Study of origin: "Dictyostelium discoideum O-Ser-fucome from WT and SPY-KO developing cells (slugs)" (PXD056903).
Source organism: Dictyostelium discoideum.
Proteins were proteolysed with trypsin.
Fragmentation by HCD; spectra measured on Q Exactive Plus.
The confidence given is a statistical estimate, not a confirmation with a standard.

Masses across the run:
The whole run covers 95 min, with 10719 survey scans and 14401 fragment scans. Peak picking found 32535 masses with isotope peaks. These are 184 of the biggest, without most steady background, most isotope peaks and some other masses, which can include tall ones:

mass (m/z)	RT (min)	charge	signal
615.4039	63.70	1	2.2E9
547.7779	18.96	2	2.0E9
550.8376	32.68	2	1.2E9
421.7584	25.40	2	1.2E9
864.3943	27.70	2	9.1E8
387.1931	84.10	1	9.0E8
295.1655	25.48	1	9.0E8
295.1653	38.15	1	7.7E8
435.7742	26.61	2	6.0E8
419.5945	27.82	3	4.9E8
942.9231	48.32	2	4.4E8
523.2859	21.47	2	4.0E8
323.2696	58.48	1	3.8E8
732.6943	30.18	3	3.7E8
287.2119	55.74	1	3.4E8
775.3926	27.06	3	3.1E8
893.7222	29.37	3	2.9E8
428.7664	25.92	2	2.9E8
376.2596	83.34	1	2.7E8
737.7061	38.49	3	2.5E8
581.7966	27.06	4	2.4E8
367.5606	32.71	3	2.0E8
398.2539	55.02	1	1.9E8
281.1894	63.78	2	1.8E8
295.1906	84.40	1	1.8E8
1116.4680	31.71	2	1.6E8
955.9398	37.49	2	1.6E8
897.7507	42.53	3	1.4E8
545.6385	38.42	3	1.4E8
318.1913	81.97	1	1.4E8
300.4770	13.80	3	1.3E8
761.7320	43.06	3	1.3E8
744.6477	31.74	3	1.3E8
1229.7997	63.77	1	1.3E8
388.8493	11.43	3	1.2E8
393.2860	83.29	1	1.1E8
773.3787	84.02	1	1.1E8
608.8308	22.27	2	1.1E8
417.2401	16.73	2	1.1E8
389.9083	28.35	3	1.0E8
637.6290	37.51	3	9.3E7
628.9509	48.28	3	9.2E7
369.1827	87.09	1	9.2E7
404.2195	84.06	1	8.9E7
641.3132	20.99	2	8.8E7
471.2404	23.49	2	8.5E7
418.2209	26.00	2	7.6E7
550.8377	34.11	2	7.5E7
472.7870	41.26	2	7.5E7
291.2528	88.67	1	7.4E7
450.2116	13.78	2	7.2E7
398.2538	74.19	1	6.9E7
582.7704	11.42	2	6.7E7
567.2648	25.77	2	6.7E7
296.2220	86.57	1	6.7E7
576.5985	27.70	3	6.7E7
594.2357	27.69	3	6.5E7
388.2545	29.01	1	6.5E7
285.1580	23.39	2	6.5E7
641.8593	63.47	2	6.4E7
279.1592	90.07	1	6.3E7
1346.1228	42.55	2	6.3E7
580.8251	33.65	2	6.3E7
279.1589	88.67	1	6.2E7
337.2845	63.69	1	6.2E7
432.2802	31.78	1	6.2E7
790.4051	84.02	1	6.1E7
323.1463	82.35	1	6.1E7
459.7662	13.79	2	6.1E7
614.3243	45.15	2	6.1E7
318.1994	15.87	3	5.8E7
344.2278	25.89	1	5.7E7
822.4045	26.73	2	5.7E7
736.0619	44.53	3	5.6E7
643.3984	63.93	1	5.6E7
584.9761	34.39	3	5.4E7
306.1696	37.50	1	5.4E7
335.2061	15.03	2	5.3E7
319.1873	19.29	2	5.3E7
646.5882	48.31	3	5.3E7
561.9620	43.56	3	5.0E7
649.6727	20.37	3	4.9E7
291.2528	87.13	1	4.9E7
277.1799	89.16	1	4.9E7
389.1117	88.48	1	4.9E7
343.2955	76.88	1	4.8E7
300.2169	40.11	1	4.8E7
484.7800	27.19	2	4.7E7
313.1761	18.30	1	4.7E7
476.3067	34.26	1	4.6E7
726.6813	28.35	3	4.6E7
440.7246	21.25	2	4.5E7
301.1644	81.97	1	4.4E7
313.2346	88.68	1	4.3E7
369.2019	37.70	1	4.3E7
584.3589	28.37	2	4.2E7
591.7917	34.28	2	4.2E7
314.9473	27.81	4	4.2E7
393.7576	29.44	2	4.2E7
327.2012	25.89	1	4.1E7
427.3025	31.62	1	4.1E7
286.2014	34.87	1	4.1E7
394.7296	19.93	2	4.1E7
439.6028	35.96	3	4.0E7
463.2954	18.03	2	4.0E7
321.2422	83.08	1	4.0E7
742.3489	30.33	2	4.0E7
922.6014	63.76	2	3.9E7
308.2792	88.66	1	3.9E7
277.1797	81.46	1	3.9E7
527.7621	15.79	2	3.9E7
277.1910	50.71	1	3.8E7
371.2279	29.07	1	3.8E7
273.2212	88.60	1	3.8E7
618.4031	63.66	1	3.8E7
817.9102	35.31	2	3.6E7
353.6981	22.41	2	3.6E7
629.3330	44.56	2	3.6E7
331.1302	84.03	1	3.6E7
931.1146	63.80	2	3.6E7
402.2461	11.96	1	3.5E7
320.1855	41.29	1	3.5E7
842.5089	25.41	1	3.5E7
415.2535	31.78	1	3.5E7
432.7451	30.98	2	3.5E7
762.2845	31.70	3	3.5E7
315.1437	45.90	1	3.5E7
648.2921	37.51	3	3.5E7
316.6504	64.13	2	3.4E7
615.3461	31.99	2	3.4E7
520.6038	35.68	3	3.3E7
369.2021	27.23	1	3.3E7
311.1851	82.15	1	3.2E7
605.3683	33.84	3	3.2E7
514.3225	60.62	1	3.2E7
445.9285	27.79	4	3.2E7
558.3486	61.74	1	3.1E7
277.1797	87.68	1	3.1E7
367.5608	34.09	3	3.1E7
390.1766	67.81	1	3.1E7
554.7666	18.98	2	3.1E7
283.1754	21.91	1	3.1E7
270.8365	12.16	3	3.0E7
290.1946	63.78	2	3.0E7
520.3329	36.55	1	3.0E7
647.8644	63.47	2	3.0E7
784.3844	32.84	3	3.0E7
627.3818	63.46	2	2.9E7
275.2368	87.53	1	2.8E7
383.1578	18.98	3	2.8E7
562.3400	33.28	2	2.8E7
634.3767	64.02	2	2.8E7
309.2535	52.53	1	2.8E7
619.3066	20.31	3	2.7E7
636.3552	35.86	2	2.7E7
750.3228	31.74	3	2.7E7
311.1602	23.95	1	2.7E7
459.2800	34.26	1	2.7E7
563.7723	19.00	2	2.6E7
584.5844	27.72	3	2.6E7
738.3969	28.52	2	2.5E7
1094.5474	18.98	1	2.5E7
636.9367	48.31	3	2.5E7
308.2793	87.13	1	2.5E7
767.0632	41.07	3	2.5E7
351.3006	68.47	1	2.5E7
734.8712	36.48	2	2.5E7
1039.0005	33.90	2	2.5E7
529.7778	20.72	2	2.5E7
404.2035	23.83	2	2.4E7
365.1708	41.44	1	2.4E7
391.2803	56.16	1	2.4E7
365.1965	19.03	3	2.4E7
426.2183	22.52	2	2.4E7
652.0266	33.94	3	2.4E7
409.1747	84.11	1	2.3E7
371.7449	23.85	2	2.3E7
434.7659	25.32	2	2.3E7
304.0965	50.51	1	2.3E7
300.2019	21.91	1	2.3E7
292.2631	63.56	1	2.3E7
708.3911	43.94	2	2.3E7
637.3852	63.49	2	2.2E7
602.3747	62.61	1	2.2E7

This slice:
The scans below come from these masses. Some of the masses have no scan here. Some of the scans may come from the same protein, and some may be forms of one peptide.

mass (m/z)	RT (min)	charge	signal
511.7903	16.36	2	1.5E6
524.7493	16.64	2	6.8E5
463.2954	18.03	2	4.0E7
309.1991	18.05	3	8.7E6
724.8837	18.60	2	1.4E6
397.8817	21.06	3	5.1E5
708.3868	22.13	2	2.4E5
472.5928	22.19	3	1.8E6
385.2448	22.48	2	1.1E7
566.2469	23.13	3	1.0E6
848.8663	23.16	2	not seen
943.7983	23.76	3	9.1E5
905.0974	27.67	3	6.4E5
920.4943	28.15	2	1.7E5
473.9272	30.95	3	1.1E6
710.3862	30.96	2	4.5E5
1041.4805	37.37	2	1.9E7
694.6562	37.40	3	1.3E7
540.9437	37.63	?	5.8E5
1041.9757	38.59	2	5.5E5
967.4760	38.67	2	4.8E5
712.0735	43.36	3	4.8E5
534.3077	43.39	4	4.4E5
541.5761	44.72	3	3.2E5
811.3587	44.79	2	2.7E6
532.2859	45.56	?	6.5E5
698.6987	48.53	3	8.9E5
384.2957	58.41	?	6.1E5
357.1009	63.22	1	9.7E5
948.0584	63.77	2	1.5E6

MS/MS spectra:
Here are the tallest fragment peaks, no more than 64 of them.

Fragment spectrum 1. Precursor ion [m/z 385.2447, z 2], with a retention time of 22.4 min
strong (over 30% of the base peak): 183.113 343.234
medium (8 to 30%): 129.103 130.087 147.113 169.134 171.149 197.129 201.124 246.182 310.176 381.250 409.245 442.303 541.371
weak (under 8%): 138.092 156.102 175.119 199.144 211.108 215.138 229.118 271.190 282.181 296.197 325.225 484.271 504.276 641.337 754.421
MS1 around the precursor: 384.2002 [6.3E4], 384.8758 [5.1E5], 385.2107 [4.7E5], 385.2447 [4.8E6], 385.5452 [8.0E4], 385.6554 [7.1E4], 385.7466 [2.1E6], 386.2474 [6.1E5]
Matches:
1) EVVVPVK (confidence 99%)
Interpreted peaks:
129.103  y1-H2O
130.087  y1-NH3
147.113  y1
169.134  internal VP-CO
171.149  internal VV-CO
197.129  internal VP
199.144  internal VV
201.124  a2
211.108  b2-H2O
229.118  b2
246.182  y2
271.190  y5²⁺
296.197  internal VVP
310.176  b3-H2O
325.225  y3-H2O
343.234  y3
409.245  b4-H2O
442.303  y4
541.371  y5

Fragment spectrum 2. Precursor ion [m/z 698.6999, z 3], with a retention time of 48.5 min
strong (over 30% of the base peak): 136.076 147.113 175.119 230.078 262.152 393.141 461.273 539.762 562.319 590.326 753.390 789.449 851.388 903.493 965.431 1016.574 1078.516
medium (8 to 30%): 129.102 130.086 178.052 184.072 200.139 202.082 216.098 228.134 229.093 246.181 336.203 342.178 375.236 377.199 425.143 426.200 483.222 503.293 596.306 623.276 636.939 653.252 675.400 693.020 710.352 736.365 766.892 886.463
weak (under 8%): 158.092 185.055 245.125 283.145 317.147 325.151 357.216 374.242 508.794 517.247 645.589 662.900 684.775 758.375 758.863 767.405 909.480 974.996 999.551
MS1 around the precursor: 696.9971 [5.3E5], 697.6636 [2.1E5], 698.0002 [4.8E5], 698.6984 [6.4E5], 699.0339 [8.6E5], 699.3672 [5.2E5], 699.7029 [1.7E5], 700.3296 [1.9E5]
Matches:
1) VVHGDDLDNLLNNLTSQVK (confidence 99%)
Interpreted peaks:
129.102  y1-H2O
130.086  y1-NH3
147.113  y1
200.139  internal NL-CO
202.082  internal DN-CO
216.098  internal SQ
228.134  internal NL
229.093  internal NN
230.078  internal DN
246.181  y2
317.147  internal TSQ
336.203  b3
342.178  internal LNN
357.216  y3-NH3
374.242  y3
425.143  internal HGDD
426.200  b8²⁺
461.273  y4
483.222  b9²⁺
508.794  y9²⁺
539.762  b10²⁺
562.319  y5
596.306  b11²⁺
623.276  b6
675.400  y6
693.020  precursor-NH3³⁺
710.352  b13²⁺
736.365  b7
758.375  b14-NH3²⁺
766.892  b14²⁺
789.449  y7
851.388  b8
886.463  y8-NH3
903.493  y8
965.431  b9
999.551  y9-NH3
1016.574  y9
1078.516  b10

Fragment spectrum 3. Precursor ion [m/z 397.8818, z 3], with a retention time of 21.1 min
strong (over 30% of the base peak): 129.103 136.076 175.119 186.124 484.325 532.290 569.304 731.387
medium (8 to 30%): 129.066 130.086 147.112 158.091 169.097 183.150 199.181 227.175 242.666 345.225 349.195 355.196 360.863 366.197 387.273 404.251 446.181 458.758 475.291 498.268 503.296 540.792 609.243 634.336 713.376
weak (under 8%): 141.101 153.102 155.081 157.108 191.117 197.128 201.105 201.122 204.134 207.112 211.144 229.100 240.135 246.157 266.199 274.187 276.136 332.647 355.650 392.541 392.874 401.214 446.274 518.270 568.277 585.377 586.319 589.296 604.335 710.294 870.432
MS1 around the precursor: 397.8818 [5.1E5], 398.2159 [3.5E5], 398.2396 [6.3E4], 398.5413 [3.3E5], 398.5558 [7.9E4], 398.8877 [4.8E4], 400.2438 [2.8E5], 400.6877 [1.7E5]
Matches:
1) GAFGKPMGTVAR (confidence 99%)
Interpreted peaks:
129.066  b2
157.108  y1-H2O
158.091  y1-NH3
175.119  y1
246.157  y2
276.136  b3
345.225  y3
355.196  y10³⁺
366.197  y7²⁺
446.274  y4
458.758  y9²⁺
503.296  y5
532.290  y10²⁺
634.336  y6
713.376  y7-H2O
731.387  y7

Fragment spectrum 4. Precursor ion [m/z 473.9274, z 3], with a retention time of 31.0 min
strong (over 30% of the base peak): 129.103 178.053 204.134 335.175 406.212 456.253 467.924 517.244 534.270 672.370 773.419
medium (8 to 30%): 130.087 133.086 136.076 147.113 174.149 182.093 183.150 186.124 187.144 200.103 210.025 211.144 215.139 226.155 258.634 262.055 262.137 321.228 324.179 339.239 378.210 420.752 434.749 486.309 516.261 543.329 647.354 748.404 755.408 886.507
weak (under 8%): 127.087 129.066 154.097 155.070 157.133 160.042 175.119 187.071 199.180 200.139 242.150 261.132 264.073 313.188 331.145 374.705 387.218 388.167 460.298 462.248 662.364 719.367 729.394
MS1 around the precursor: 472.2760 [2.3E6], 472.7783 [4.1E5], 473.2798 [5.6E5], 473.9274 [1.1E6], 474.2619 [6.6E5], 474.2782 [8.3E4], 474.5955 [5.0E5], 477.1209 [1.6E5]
Matches:
1) KPIFGETIQAMGK (confidence 99%)
Interpreted peaks:
129.103  y1-H2O
130.087  y1-NH3
147.113  y1
183.150  internal PI-CO
186.124  y2-H2O
187.071  internal GE
187.144  internal TI-CO
200.103  internal QA
204.134  y2
211.144  internal PI
215.139  internal TI
226.155  b2
242.150  internal IQ
313.188  internal IQA
321.228  b3-H2O
324.179  y6²⁺
331.145  internal QAM
335.175  y3
339.239  b3
374.705  y7²⁺
378.210  b7-H2O²⁺
388.167  internal QAMG
406.212  y4
434.749  b8-H2O²⁺
467.924  precursor-H2O³⁺
486.309  b4
517.244  y5-NH3
534.270  y5
543.329  b5
647.354  y6
672.370  b6
748.404  y7
755.408  b7-H2O
773.419  b7
886.507  b8

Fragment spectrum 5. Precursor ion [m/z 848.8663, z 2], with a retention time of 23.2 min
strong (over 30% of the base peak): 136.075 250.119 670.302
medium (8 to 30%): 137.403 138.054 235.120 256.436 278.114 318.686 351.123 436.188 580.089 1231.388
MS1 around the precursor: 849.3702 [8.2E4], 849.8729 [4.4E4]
Matches:
1) NYYEQESLPHC[Carbamidomethyl]EK (confidence 90%)
Interpreted peaks:
136.075  imm. Y
235.120  internal PH
250.119  a2
278.114  b2
436.188  y3
670.302  y5

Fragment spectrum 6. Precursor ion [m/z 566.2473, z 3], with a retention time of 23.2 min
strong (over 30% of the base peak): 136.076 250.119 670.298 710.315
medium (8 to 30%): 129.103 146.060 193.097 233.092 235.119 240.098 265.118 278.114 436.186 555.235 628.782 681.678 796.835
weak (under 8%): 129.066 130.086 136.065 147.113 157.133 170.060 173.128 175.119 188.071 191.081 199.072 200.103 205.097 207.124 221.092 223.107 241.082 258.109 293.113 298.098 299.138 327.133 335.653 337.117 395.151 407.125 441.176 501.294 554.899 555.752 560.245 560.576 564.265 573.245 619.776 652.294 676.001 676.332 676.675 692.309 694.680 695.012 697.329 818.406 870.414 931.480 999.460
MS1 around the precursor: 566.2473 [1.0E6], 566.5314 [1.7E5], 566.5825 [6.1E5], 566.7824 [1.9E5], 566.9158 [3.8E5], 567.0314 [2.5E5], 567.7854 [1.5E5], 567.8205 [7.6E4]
The same neutral mass as scan 5, at another charge and at about the same time. Recurring here: that scan's b2, y3 and y5.
Matches:
1) NYYEQESLPHC[Carbamidomethyl]EK (confidence 99%)
Interpreted peaks:
129.103  y1-H2O
130.086  y1-NH3
136.076  imm. Y
147.113  y1
207.124  internal PH-CO
235.119  internal PH
240.098  internal EQ-H2O
250.119  a2
258.109  internal EQ
265.118  internal YE-CO
278.114  b2
293.113  internal YE
298.098  internal HC[Carbamidomethyl]
299.138  internal YY-CO
327.133  internal YY
335.653  y5²⁺
395.151  internal PHC[Carbamidomethyl]
436.186  y3
441.176  b3
555.235  y4-H2O
555.752  y9-NH3²⁺
560.245  precursor-H2O³⁺
560.576  precursor-NH3³⁺
564.265  y9²⁺
573.245  y4
619.776  y10-H2O²⁺
628.782  y10²⁺
652.294  y5-H2O
670.298  y5
710.315  y11²⁺
870.414  y7
999.460  y8

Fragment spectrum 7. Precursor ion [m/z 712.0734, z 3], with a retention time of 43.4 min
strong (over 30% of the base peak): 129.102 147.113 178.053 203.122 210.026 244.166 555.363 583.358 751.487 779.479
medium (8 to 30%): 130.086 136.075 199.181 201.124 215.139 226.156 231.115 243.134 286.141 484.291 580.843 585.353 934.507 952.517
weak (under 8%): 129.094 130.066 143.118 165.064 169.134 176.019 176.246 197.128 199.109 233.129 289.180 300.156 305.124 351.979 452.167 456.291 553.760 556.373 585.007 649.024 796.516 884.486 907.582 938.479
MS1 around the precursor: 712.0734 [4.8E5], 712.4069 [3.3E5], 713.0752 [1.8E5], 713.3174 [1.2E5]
Matches:
1) REVVVPVKFQFEFATLPK (confidence 90%)
Interpreted peaks:
129.102  y1-H2O
130.086  y1-NH3
147.113  y1
226.156  y2-H2O
244.166  y2
456.291  a4
484.291  b4
555.363  a5
583.358  b5
751.487  a7
779.479  b7
907.582  b8
934.507  y8-H2O
952.517  y8

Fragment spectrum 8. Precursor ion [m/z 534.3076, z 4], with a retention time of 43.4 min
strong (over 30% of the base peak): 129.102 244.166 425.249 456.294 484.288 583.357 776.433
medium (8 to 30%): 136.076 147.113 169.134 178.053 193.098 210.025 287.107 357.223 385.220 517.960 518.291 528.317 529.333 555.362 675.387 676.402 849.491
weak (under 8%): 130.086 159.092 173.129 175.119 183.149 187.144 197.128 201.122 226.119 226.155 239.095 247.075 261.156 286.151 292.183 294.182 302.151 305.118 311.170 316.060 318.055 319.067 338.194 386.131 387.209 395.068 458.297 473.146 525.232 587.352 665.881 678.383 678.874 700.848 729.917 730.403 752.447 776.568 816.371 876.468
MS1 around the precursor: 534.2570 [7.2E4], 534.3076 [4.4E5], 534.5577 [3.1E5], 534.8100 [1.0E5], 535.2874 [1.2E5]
The same neutral mass as scan 7, at another charge and at about the same time. The peaks in common include scan 7's b4, b5, y1 and y2.
Matches:
1) REVVVPVKFQFEFATLPK (confidence 99%)
Interpreted peaks:
129.102  y1-H2O
130.086  y1-NH3
147.113  y1
169.134  internal VP-CO
197.128  internal VP
226.155  y2-H2O
244.166  y2
286.151  b2
292.183  b5²⁺
357.223  a3
385.220  b3
456.294  a4
458.297  y4
484.288  b4
517.960  y13³⁺
518.291  y13³⁺ isotope
529.333  y5
555.362  a5
583.357  b5
676.402  y6
776.433  y13²⁺

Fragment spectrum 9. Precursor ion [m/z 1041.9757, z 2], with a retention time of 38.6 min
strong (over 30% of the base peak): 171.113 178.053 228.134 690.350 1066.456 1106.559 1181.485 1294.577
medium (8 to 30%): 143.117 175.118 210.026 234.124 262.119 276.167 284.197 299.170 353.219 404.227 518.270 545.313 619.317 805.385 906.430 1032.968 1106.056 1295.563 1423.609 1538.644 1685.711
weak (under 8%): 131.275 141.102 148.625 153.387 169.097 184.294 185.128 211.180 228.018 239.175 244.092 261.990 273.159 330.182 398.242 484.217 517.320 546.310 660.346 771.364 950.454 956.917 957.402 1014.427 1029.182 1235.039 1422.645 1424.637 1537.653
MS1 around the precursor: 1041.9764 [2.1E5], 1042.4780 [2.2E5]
Matches:
1) VALNFDQ[Deamidated]IDC[Carbamidomethyl]TDATNQTR (confidence 98%)
Interpreted peaks:
143.117  a2
171.113  b2
175.118  y1
185.128  internal AL
228.134  internal LN
234.124  internal NF-CO
262.119  internal NF
276.167  y2
284.197  b3
299.170  internal ALN
398.242  b4
404.227  y3
518.270  y4
545.313  b5
619.317  y5
660.346  b6
690.350  y6
771.364  b7-H2O
805.385  y7
906.430  y8
956.917  y16²⁺
1032.968  precursor-H2O²⁺
1066.456  y9
1181.485  y10
1294.577  y11
1423.609  y12
1538.644  y13
1685.711  y14

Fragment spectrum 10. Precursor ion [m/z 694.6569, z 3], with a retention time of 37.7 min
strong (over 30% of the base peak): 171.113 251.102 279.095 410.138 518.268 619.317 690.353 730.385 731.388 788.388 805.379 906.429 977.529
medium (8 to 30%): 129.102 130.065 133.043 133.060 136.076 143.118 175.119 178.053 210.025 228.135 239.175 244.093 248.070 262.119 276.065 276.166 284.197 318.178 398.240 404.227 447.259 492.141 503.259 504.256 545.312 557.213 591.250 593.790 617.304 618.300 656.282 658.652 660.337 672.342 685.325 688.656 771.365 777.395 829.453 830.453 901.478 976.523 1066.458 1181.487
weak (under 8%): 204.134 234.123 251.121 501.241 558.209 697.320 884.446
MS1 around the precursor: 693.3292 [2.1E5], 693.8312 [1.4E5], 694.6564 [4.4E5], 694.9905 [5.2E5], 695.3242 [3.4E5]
Compared with scan 9, the neutral mass is about 0.99 Da lighter. Recurring here: that scan's y3, y4, y5, y6, y7, y8, y9 and y10.
Matches:
1) VALNFDQIDC[Carbamidomethyl]TDATNQTR (confidence 99%)
Interpreted peaks:
133.043  imm. C(cam)
143.118  a2
171.113  b2
175.119  y1
228.135  internal LN
234.123  internal NF-CO
244.093  internal DQ
248.070  internal DC[Carbamidomethyl]-CO
262.119  internal NF
276.065  internal DC[Carbamidomethyl]
276.166  y2
284.197  b3
398.240  b4
404.227  y3
492.141  internal DC[Carbamidomethyl]TD
501.241  y4-NH3
518.268  y4
545.312  b5
591.250  y10²⁺
619.317  y5
660.337  b6
672.342  y6-H2O
688.656  precursor-H2O³⁺
690.353  y6
771.365  b7-NH3
788.388  b7
805.379  y7
884.446  b8-NH3
901.478  b8
906.429  y8
1066.458  y9
1181.487  y10

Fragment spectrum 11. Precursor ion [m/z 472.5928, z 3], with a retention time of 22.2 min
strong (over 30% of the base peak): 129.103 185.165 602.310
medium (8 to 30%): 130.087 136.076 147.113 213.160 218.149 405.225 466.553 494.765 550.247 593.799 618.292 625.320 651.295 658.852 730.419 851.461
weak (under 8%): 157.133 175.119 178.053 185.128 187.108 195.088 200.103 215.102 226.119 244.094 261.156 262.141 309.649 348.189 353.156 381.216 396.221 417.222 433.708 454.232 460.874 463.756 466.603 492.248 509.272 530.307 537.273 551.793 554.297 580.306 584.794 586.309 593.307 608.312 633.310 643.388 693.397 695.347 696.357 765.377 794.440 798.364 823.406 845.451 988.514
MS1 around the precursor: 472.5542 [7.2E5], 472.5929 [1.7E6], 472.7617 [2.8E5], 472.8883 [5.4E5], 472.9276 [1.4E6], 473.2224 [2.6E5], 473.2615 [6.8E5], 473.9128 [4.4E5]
Matches:
1) VITNHGTLAQYAK (confidence 99%)
Interpreted peaks:
129.103  y1-H2O
130.087  y1-NH3
136.076  imm. Y
147.113  y1
157.133  internal LA-CO
185.128  internal LA
185.165  a2
195.088  internal HG
200.103  internal AQ
213.160  b2
218.149  y2
353.156  internal TNH
381.216  y3
492.248  y4-NH3
494.765  y9²⁺
509.272  y4
551.793  y10²⁺
580.306  y5
593.307  y11-H2O²⁺
593.799  y11-NH3²⁺
602.310  y11²⁺
658.852  y12²⁺
693.397  y6
794.440  y7
851.461  y8
988.514  y9
Probable second peptide in the scan: KLDNM[Oxidation]FTSDSNK (3+), giving y2 261.156, y3 348.189, y5 550.247, b5 618.292, y6 651.295, y7 798.364

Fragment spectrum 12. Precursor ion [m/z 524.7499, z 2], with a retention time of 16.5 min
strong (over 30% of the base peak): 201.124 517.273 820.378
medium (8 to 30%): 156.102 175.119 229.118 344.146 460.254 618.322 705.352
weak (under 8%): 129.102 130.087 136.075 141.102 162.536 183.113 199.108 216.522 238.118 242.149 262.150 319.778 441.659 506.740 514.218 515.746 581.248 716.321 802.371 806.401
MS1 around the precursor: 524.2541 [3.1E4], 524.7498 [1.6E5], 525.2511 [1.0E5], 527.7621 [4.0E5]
Matches:
1) DIDSTGPTSR (confidence 99%)
Interpreted peaks:
175.119  y1
199.108  internal PT
201.124  a2
229.118  b2
262.150  y2
344.146  b3
460.254  y4
514.218  b5-H2O
515.746  precursor-H2O²⁺
517.273  y5
618.322  y6
705.352  y7
802.371  y8-H2O
820.378  y8

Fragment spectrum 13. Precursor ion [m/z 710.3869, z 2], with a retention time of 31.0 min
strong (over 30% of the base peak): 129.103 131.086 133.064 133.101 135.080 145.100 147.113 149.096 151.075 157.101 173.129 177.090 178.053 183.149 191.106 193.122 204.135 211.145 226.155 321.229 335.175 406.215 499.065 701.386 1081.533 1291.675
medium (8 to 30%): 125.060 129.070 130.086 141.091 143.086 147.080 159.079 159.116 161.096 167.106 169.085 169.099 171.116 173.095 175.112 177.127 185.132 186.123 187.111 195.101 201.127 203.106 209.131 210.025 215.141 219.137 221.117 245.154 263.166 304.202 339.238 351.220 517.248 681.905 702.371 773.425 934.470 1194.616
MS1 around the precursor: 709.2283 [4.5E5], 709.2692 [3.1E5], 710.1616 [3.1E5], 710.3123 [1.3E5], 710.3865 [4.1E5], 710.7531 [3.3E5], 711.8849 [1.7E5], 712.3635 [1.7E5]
The same neutral mass as scan 4, in a different charge state and at about the same time. Recurring here: that scan's b2, b3, b7, y1, y2, y3 and y4.
Matches:
1) KPIFGETIQAMGK (confidence 99%)
Interpreted peaks:
129.103  y1-H2O
130.086  y1-NH3
147.113  y1
186.123  y2-H2O
187.111  y2-NH3
204.135  y2
209.131  b2-NH3
226.155  b2
321.229  b3-H2O
335.175  y3
339.238  b3
406.215  y4
517.248  y5-NH3
701.386  precursor-H2O²⁺
773.425  b7
934.470  y9
1081.533  y10
1194.616  y11
1291.675  y12

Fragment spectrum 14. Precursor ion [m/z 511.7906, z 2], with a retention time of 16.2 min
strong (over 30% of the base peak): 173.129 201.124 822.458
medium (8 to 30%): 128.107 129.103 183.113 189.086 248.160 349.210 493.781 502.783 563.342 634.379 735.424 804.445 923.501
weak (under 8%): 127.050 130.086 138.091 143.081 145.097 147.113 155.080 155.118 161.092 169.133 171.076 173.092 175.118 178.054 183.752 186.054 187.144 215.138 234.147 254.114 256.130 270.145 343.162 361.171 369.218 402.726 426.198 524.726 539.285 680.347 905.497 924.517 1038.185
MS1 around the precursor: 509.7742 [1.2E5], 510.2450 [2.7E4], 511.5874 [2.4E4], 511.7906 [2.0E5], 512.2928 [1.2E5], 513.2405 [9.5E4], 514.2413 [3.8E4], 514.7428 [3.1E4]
Matches:
1) VTSTATITTK (confidence 99%)
Interpreted peaks:
129.103  y1-H2O
130.086  y1-NH3
145.097  internal TA-CO
147.113  y1
155.080  internal TA-H2O
161.092  internal TS-CO
171.076  internal TS-H2O
173.092  internal TA
173.129  a2
183.113  b2-H2O
187.144  internal TI-CO
189.086  internal TS
201.124  b2
215.138  internal TI
248.160  y2
270.145  b3-H2O
349.210  y3
361.171  internal TSTA
402.726  y8-H2O²⁺
502.783  precursor-H2O²⁺
563.342  y5
634.379  y6
735.424  y7
804.445  y8-H2O
822.458  y8
905.497  y9-H2O
923.501  y9

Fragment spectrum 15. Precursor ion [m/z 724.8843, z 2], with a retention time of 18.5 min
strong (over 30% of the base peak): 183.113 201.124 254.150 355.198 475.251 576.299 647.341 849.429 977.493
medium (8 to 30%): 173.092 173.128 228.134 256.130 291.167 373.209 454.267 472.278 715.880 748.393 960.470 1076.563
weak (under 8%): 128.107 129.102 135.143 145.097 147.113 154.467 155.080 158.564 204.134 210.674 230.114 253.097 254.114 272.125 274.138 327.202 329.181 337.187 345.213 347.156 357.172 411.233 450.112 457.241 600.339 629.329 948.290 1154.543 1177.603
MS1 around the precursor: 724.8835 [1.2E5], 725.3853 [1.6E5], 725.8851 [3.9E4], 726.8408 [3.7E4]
Matches:
1) VTATVQTTATPSSGK (confidence 99%)
Interpreted peaks:
129.102  y1-H2O
145.097  internal TA-CO
147.113  y1
155.080  internal TA-H2O
173.092  internal TA
173.128  a2
183.113  b2-H2O
201.124  b2
204.134  y2
228.134  internal VQ
230.114  internal QT
254.114  internal PSS-H2O
254.150  b3-H2O
272.125  internal PSS
274.138  y3-NH3
291.167  y3
329.181  internal TVQ
345.213  a4
355.198  b4-H2O
373.209  b4
454.267  b5-H2O
457.241  y5-H2O
472.278  b5
475.251  y5
576.299  y6
600.339  b6
629.329  y7-H2O
647.341  y7
715.880  precursor-H2O²⁺
748.393  y8
849.429  y9
960.470  y10-NH3
977.493  y10
1076.563  y11
1177.603  y12

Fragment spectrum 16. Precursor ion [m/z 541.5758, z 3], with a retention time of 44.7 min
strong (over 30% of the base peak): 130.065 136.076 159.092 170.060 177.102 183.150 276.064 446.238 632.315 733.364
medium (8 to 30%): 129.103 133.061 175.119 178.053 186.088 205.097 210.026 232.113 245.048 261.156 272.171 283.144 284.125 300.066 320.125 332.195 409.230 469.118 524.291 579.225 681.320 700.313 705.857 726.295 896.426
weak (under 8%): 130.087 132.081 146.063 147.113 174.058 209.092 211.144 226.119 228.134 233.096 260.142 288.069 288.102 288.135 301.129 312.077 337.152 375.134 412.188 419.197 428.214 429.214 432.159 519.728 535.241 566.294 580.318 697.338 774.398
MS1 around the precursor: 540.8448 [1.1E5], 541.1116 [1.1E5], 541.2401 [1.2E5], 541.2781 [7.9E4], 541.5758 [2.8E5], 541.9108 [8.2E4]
Matches:
1) GFDC[Carbamidomethyl]VFYTWNANK as its M+1 isotope (confidence 99%)
Interpreted peaks:
129.103  y1-H2O
130.087  y1-NH3
136.076  imm. Y
147.113  y1
159.092  imm. W
177.102  a2
186.088  internal NA
205.097  b2
260.142  internal TW-CO
261.156  y2
276.064  internal DC[Carbamidomethyl]
288.135  internal TW
301.129  internal WN
320.125  b3
332.195  y3
375.134  internal DC[Carbamidomethyl]V
412.188  internal FYT
429.214  y4-NH3
446.238  y4
535.241  precursor-H2O³⁺
579.225  b5
632.315  y5
700.313  y11-H2O²⁺
726.295  b6
733.364  y6
896.426  y7

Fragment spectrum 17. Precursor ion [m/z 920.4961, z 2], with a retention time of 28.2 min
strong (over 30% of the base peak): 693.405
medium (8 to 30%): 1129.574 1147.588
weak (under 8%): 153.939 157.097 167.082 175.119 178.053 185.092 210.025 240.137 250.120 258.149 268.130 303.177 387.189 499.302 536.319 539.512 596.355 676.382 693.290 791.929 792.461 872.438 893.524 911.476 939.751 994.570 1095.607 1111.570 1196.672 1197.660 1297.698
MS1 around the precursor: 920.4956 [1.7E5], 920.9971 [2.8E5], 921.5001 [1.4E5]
Matches:
1) GLSPSTTTTTTVPPPVQR (confidence 99%)
Interpreted peaks:
157.097  internal SP-CO
167.082  internal SP-H2O
175.119  y1
185.092  internal SP
240.137  b3-H2O
258.149  b3
303.177  y2
387.189  internal PSTT
499.302  y4
596.355  y5
676.382  y6-NH3
693.405  y6
791.929  y15²⁺
792.461  y7
893.524  y8
911.476  precursor-H2O²⁺
994.570  y9
1095.607  y10
1129.574  b12-H2O
1147.588  b12
1196.672  y11
1297.698  y12

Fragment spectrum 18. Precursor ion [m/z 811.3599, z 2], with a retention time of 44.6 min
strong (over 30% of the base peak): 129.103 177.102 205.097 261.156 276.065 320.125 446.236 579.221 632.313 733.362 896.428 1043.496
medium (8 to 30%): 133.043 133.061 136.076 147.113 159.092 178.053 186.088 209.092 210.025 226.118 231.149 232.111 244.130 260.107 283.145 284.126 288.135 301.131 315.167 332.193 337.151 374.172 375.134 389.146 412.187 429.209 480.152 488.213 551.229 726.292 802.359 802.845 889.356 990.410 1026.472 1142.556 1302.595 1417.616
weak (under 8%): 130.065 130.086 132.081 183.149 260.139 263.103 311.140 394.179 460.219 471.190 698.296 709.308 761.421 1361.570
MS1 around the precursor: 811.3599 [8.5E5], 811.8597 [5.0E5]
Matches:
1) GFDC[Carbamidomethyl]VFYTWNANK (confidence 99%)
Interpreted peaks:
129.103  y1-H2O
130.086  y1-NH3
133.043  imm. C(cam)
136.076  imm. Y
147.113  y1
159.092  imm. W
177.102  a2
186.088  internal NA
205.097  b2
232.111  internal C[Carbamidomethyl]V-CO
244.130  y2-NH3
260.107  internal C[Carbamidomethyl]V
260.139  internal TW-CO
261.156  y2
263.103  internal FD
276.065  internal DC[Carbamidomethyl]
283.145  internal FY-CO
288.135  internal TW
301.131  internal WN
311.140  internal FY
315.167  y3-NH3
320.125  b3
332.193  y3
375.134  internal DC[Carbamidomethyl]V
394.179  internal FYT-H2O
412.187  internal FYT
429.209  y4-NH3
446.236  y4
480.152  b4
551.229  a5
579.221  b5
632.313  y5
698.296  a6
709.308  y11²⁺
726.292  b6
733.362  y6
802.359  precursor-H2O²⁺
802.845  precursor-NH3²⁺
889.356  b7
896.428  y7
990.410  b8
1026.472  y8-NH3
1043.496  y8
1142.556  y9
1302.595  y10
1361.570  b11
1417.616  y11

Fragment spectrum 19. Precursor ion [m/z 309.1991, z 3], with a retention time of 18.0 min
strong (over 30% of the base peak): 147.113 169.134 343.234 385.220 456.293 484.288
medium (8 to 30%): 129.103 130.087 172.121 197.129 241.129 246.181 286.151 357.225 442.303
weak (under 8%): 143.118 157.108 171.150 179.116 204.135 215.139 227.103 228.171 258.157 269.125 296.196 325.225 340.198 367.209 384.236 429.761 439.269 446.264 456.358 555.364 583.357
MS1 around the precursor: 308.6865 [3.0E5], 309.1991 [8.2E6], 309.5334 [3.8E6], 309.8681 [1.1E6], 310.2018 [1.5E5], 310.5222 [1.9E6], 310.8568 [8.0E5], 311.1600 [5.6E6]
Against scan 1, the neutral mass is about 156.10 Da heavier. Shared peaks include that scan's y1, y2, y3 and y4. Moved by the same mass: that scan's b2 to 385.220 (b3 here).
Matches:
1) REVVVPVK (confidence 99%)
Interpreted peaks:
129.103  y1-H2O
130.087  y1-NH3
147.113  y1
169.134  internal VP-CO
172.121  y3²⁺
197.129  internal VP
228.171  y2-H2O
246.181  y2
258.157  a2
269.125  b2-NH3
286.151  b2
296.196  internal VVP
325.225  y3-H2O
343.234  y3
357.225  a3
367.209  b3-H2O
385.220  b3
442.303  y4
456.293  a4
484.288  b4
555.364  a5
583.357  b5

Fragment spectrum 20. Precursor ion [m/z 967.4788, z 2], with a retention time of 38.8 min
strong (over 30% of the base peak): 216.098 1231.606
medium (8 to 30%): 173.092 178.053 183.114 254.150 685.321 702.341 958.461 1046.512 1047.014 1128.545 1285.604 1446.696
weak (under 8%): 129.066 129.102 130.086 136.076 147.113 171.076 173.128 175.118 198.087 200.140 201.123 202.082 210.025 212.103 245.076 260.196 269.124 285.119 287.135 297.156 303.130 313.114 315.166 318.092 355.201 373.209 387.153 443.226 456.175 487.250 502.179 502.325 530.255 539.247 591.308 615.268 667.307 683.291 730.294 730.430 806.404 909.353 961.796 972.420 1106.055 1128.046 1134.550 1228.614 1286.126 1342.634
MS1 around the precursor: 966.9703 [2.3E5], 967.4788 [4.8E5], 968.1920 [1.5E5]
Matches:
1) VTATNSQPSSDDLDELLK as its M+1 isotope (confidence 99%)
Interpreted peaks:
129.102  y1-H2O
130.086  y1-NH3
147.113  y1
173.092  internal TA
173.128  a2
183.114  b2-H2O
198.087  internal TN-H2O
201.123  b2
202.082  internal NS
216.098  internal TN
245.076  internal DE
254.150  b3-H2O
260.196  y2
269.124  internal ATN-H2O
285.119  internal TNS-H2O
287.135  internal ATN
303.130  internal TNS
318.092  internal SDD
355.201  b4-H2O
373.209  b4
387.153  internal PSSD
487.250  b5
502.179  internal PSSDD
502.325  y4
685.321  b7-NH3
702.341  b7
730.430  y6
958.461  precursor-NH3²⁺
1134.550  y10
1231.606  y11
1342.634  y12-NH3
1446.696  y13

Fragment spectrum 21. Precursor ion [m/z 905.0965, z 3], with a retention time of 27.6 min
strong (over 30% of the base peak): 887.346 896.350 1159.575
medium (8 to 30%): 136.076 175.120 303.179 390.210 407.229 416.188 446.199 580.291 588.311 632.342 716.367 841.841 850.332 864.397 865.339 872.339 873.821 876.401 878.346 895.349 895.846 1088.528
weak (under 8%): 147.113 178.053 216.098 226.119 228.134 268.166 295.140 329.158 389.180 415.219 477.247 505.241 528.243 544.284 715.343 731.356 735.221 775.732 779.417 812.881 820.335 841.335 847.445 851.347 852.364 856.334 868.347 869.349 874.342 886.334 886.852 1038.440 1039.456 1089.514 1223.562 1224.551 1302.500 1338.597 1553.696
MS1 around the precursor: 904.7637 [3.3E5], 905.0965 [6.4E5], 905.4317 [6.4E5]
Matches:
1) ATLETTSGNNVYSSQPSQSQPQPYK as its M+1 isotope (confidence 90%)
Interpreted peaks:
136.076  imm. Y
147.113  y1
268.166  b3-H2O
389.180  internal QPY
390.210  y3-NH3
407.229  y3
415.219  b4
528.243  internal PSQSQ
580.291  y10²⁺
632.342  y5
731.356  y13²⁺
812.881  y14²⁺
847.445  y7
1088.528  b11
1159.575  y10
1338.597  b13
1553.696  b15

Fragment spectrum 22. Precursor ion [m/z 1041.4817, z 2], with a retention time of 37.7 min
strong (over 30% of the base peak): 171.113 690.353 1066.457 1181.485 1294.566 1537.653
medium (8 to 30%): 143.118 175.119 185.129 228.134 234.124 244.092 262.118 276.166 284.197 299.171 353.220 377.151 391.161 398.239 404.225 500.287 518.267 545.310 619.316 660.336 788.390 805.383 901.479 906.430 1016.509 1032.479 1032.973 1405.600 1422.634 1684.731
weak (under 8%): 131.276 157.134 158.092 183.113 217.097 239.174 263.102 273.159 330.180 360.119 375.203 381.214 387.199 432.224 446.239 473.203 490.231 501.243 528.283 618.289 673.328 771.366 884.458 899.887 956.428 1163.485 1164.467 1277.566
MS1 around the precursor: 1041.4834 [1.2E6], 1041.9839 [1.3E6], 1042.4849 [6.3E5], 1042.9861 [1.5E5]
The same neutral mass as scan 10, at another charge and at about the same time. The peaks in common include scan 10's y3, y4, y5, y6, y7, y8, y9 and y10.
Matches:
1) VALNFDQIDC[Carbamidomethyl]TDATNQTR (confidence 99%)
Interpreted peaks:
143.118  a2
157.134  internal AL-CO
158.092  y1-NH3
171.113  b2
175.119  y1
185.129  internal AL
228.134  internal LN
234.124  internal NF-CO
244.092  internal DQ
262.118  internal NF
263.102  internal FD
276.166  y2
284.197  b3
299.171  internal ALN
375.203  internal LNF
381.214  b4-NH3
387.199  y3-NH3
391.161  internal FDQ
398.239  b4
404.225  y3
446.239  internal ALNF
490.231  internal LNFD
501.243  y4-NH3
518.267  y4
528.283  b5-NH3
545.310  b5
619.316  y5
660.336  b6
673.328  y6-NH3
690.353  y6
771.366  b7-NH3
788.390  b7
805.383  y7
884.458  b8-NH3
899.887  y15²⁺
901.479  b8
906.430  y8
956.428  y16²⁺
1016.509  b9
1032.479  precursor-H2O²⁺
1032.973  precursor-NH3²⁺
1066.457  y9
1163.485  y10-H2O
1164.467  y10-NH3
1181.485  y10
1294.566  y11
1405.600  y12-NH3
1422.634  y12
1537.653  y13
1684.731  y14

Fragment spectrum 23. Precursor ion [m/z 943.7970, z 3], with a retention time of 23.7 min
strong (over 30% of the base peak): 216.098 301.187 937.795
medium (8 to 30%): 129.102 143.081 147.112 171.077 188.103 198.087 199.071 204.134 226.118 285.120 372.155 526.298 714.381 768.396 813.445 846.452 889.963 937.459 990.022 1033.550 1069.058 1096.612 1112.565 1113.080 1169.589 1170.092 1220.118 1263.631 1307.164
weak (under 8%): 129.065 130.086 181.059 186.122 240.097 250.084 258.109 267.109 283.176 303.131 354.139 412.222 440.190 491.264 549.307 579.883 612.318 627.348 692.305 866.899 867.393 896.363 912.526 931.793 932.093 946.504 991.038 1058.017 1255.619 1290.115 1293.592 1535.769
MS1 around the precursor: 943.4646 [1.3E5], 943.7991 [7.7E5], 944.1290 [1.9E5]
Matches:
1) NTSSTNSASSLSRPNNNPSVVSTPQPGK as its M+1 isotope (confidence 99%)
Interpreted peaks:
129.102  y1-H2O
130.086  y1-NH3
147.112  y1
186.122  y2-H2O
188.103  a2
198.087  b2-H2O
199.071  b2-NH3
204.134  y2
216.098  b2
226.118  internal PQ
283.176  y3-H2O
285.120  b3-H2O
301.187  y3
303.131  b3
372.155  b4-H2O
412.222  y4-NH3
440.190  internal PNNN
491.264  y10-H2O²⁺
526.298  y5
627.348  y6
714.381  y7
768.396  y15²⁺
813.445  y8
846.452  y16²⁺
866.899  b17²⁺
889.963  y17²⁺
912.526  y9
937.459  precursor-H2O³⁺
937.795  precursor-NH3³⁺
946.504  y18²⁺
990.022  y19²⁺
1033.550  y20²⁺
1058.017  b21²⁺
1069.058  y21²⁺
1096.612  y11
1112.565  y22²⁺
1169.589  y23²⁺
1170.092  y23²⁺ isotope
1220.118  y24²⁺
1255.619  b25-H2O²⁺
1263.631  y25²⁺
1293.592  b13
1307.164  y26²⁺
1535.769  y15

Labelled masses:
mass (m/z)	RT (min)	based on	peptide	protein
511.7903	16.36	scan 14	VTSTATITTK	paxB
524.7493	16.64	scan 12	DIDSTGPTSR	paxB
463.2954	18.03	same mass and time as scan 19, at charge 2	REVVVPVK	dscC-1 (or a close relative)
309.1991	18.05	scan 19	REVVVPVK	dscC-1 (or a close relative)
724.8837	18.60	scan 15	VTATVQTTATPSSGK	paxB
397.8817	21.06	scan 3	GAFGKPMGTVAR	rpl10
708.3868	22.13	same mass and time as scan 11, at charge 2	VITNHGTLAQYAK	rpl10
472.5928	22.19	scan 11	VITNHGTLAQYAK	rpl10
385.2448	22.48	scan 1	EVVVPVK	dscC-1 (or a close relative)
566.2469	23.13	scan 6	NYYEQESLPHC[Carbamidomethyl]EK	paxB
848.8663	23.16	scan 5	NYYEQESLPHC[Carbamidomethyl]EK	paxB
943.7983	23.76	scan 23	NTSSTNSASSLSRPNNNPSVVSTPQPGK as its M+1 isotope	paxB
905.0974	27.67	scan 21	ATLETTSGNNVYSSQPSQSQPQPYK as its M+1 isotope	paxB
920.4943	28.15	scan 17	GLSPSTTTTTTVPPPVQR	paxB
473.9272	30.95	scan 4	KPIFGETIQAMGK	paxB
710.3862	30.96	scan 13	KPIFGETIQAMGK	paxB
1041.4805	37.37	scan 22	VALNFDQIDC[Carbamidomethyl]TDATNQTR	dscC-1 (or a close relative)
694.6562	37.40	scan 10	VALNFDQIDC[Carbamidomethyl]TDATNQTR	dscC-1 (or a close relative)
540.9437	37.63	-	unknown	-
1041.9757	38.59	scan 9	VALNFDQ[Deamidated]IDC[Carbamidomethyl]TDATNQTR	dscC-1 (or a close relative)
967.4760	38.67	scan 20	VTATNSQPSSDDLDELLK as its M+1 isotope	paxB
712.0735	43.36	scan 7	REVVVPVKFQFEFATLPK	dscC-1 (or a close relative)
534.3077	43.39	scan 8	REVVVPVKFQFEFATLPK	dscC-1 (or a close relative)
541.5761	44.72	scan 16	GFDC[Carbamidomethyl]VFYTWNANK as its M+1 isotope	dscC-1
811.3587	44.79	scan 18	GFDC[Carbamidomethyl]VFYTWNANK	dscC-1
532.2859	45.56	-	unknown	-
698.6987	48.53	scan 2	VVHGDDLDNLLNNLTSQVK	paxB
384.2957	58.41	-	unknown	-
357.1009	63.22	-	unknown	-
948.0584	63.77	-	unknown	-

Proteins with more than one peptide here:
- Scans 1, 7, 8, 9, 10, 16, 18, 19 and 22: 5 peptides of Discoidin-1 subunit B/C (dscC-1, P02887). These scans cover residues 180-215 and 227-239 of its 253 residues. 4 of the peptides could also come from a close relative.
- Scans 2, 4, 5, 6, 12, 13, 14, 15, 17, 20, 21 and 23: 10 peptides of Paxillin-B (paxB, Q8MML5). These scans cover residues 27-41, 150-187, 195-255, 305-333, 341-353 and 373-385 of its 569 residues.
- Scans 3 and 11: 2 peptides of Large ribosomal subunit protein uL16 (rpl10, Q54J69). These scans cover residues 117-128 and 199-211 of its 217 residues.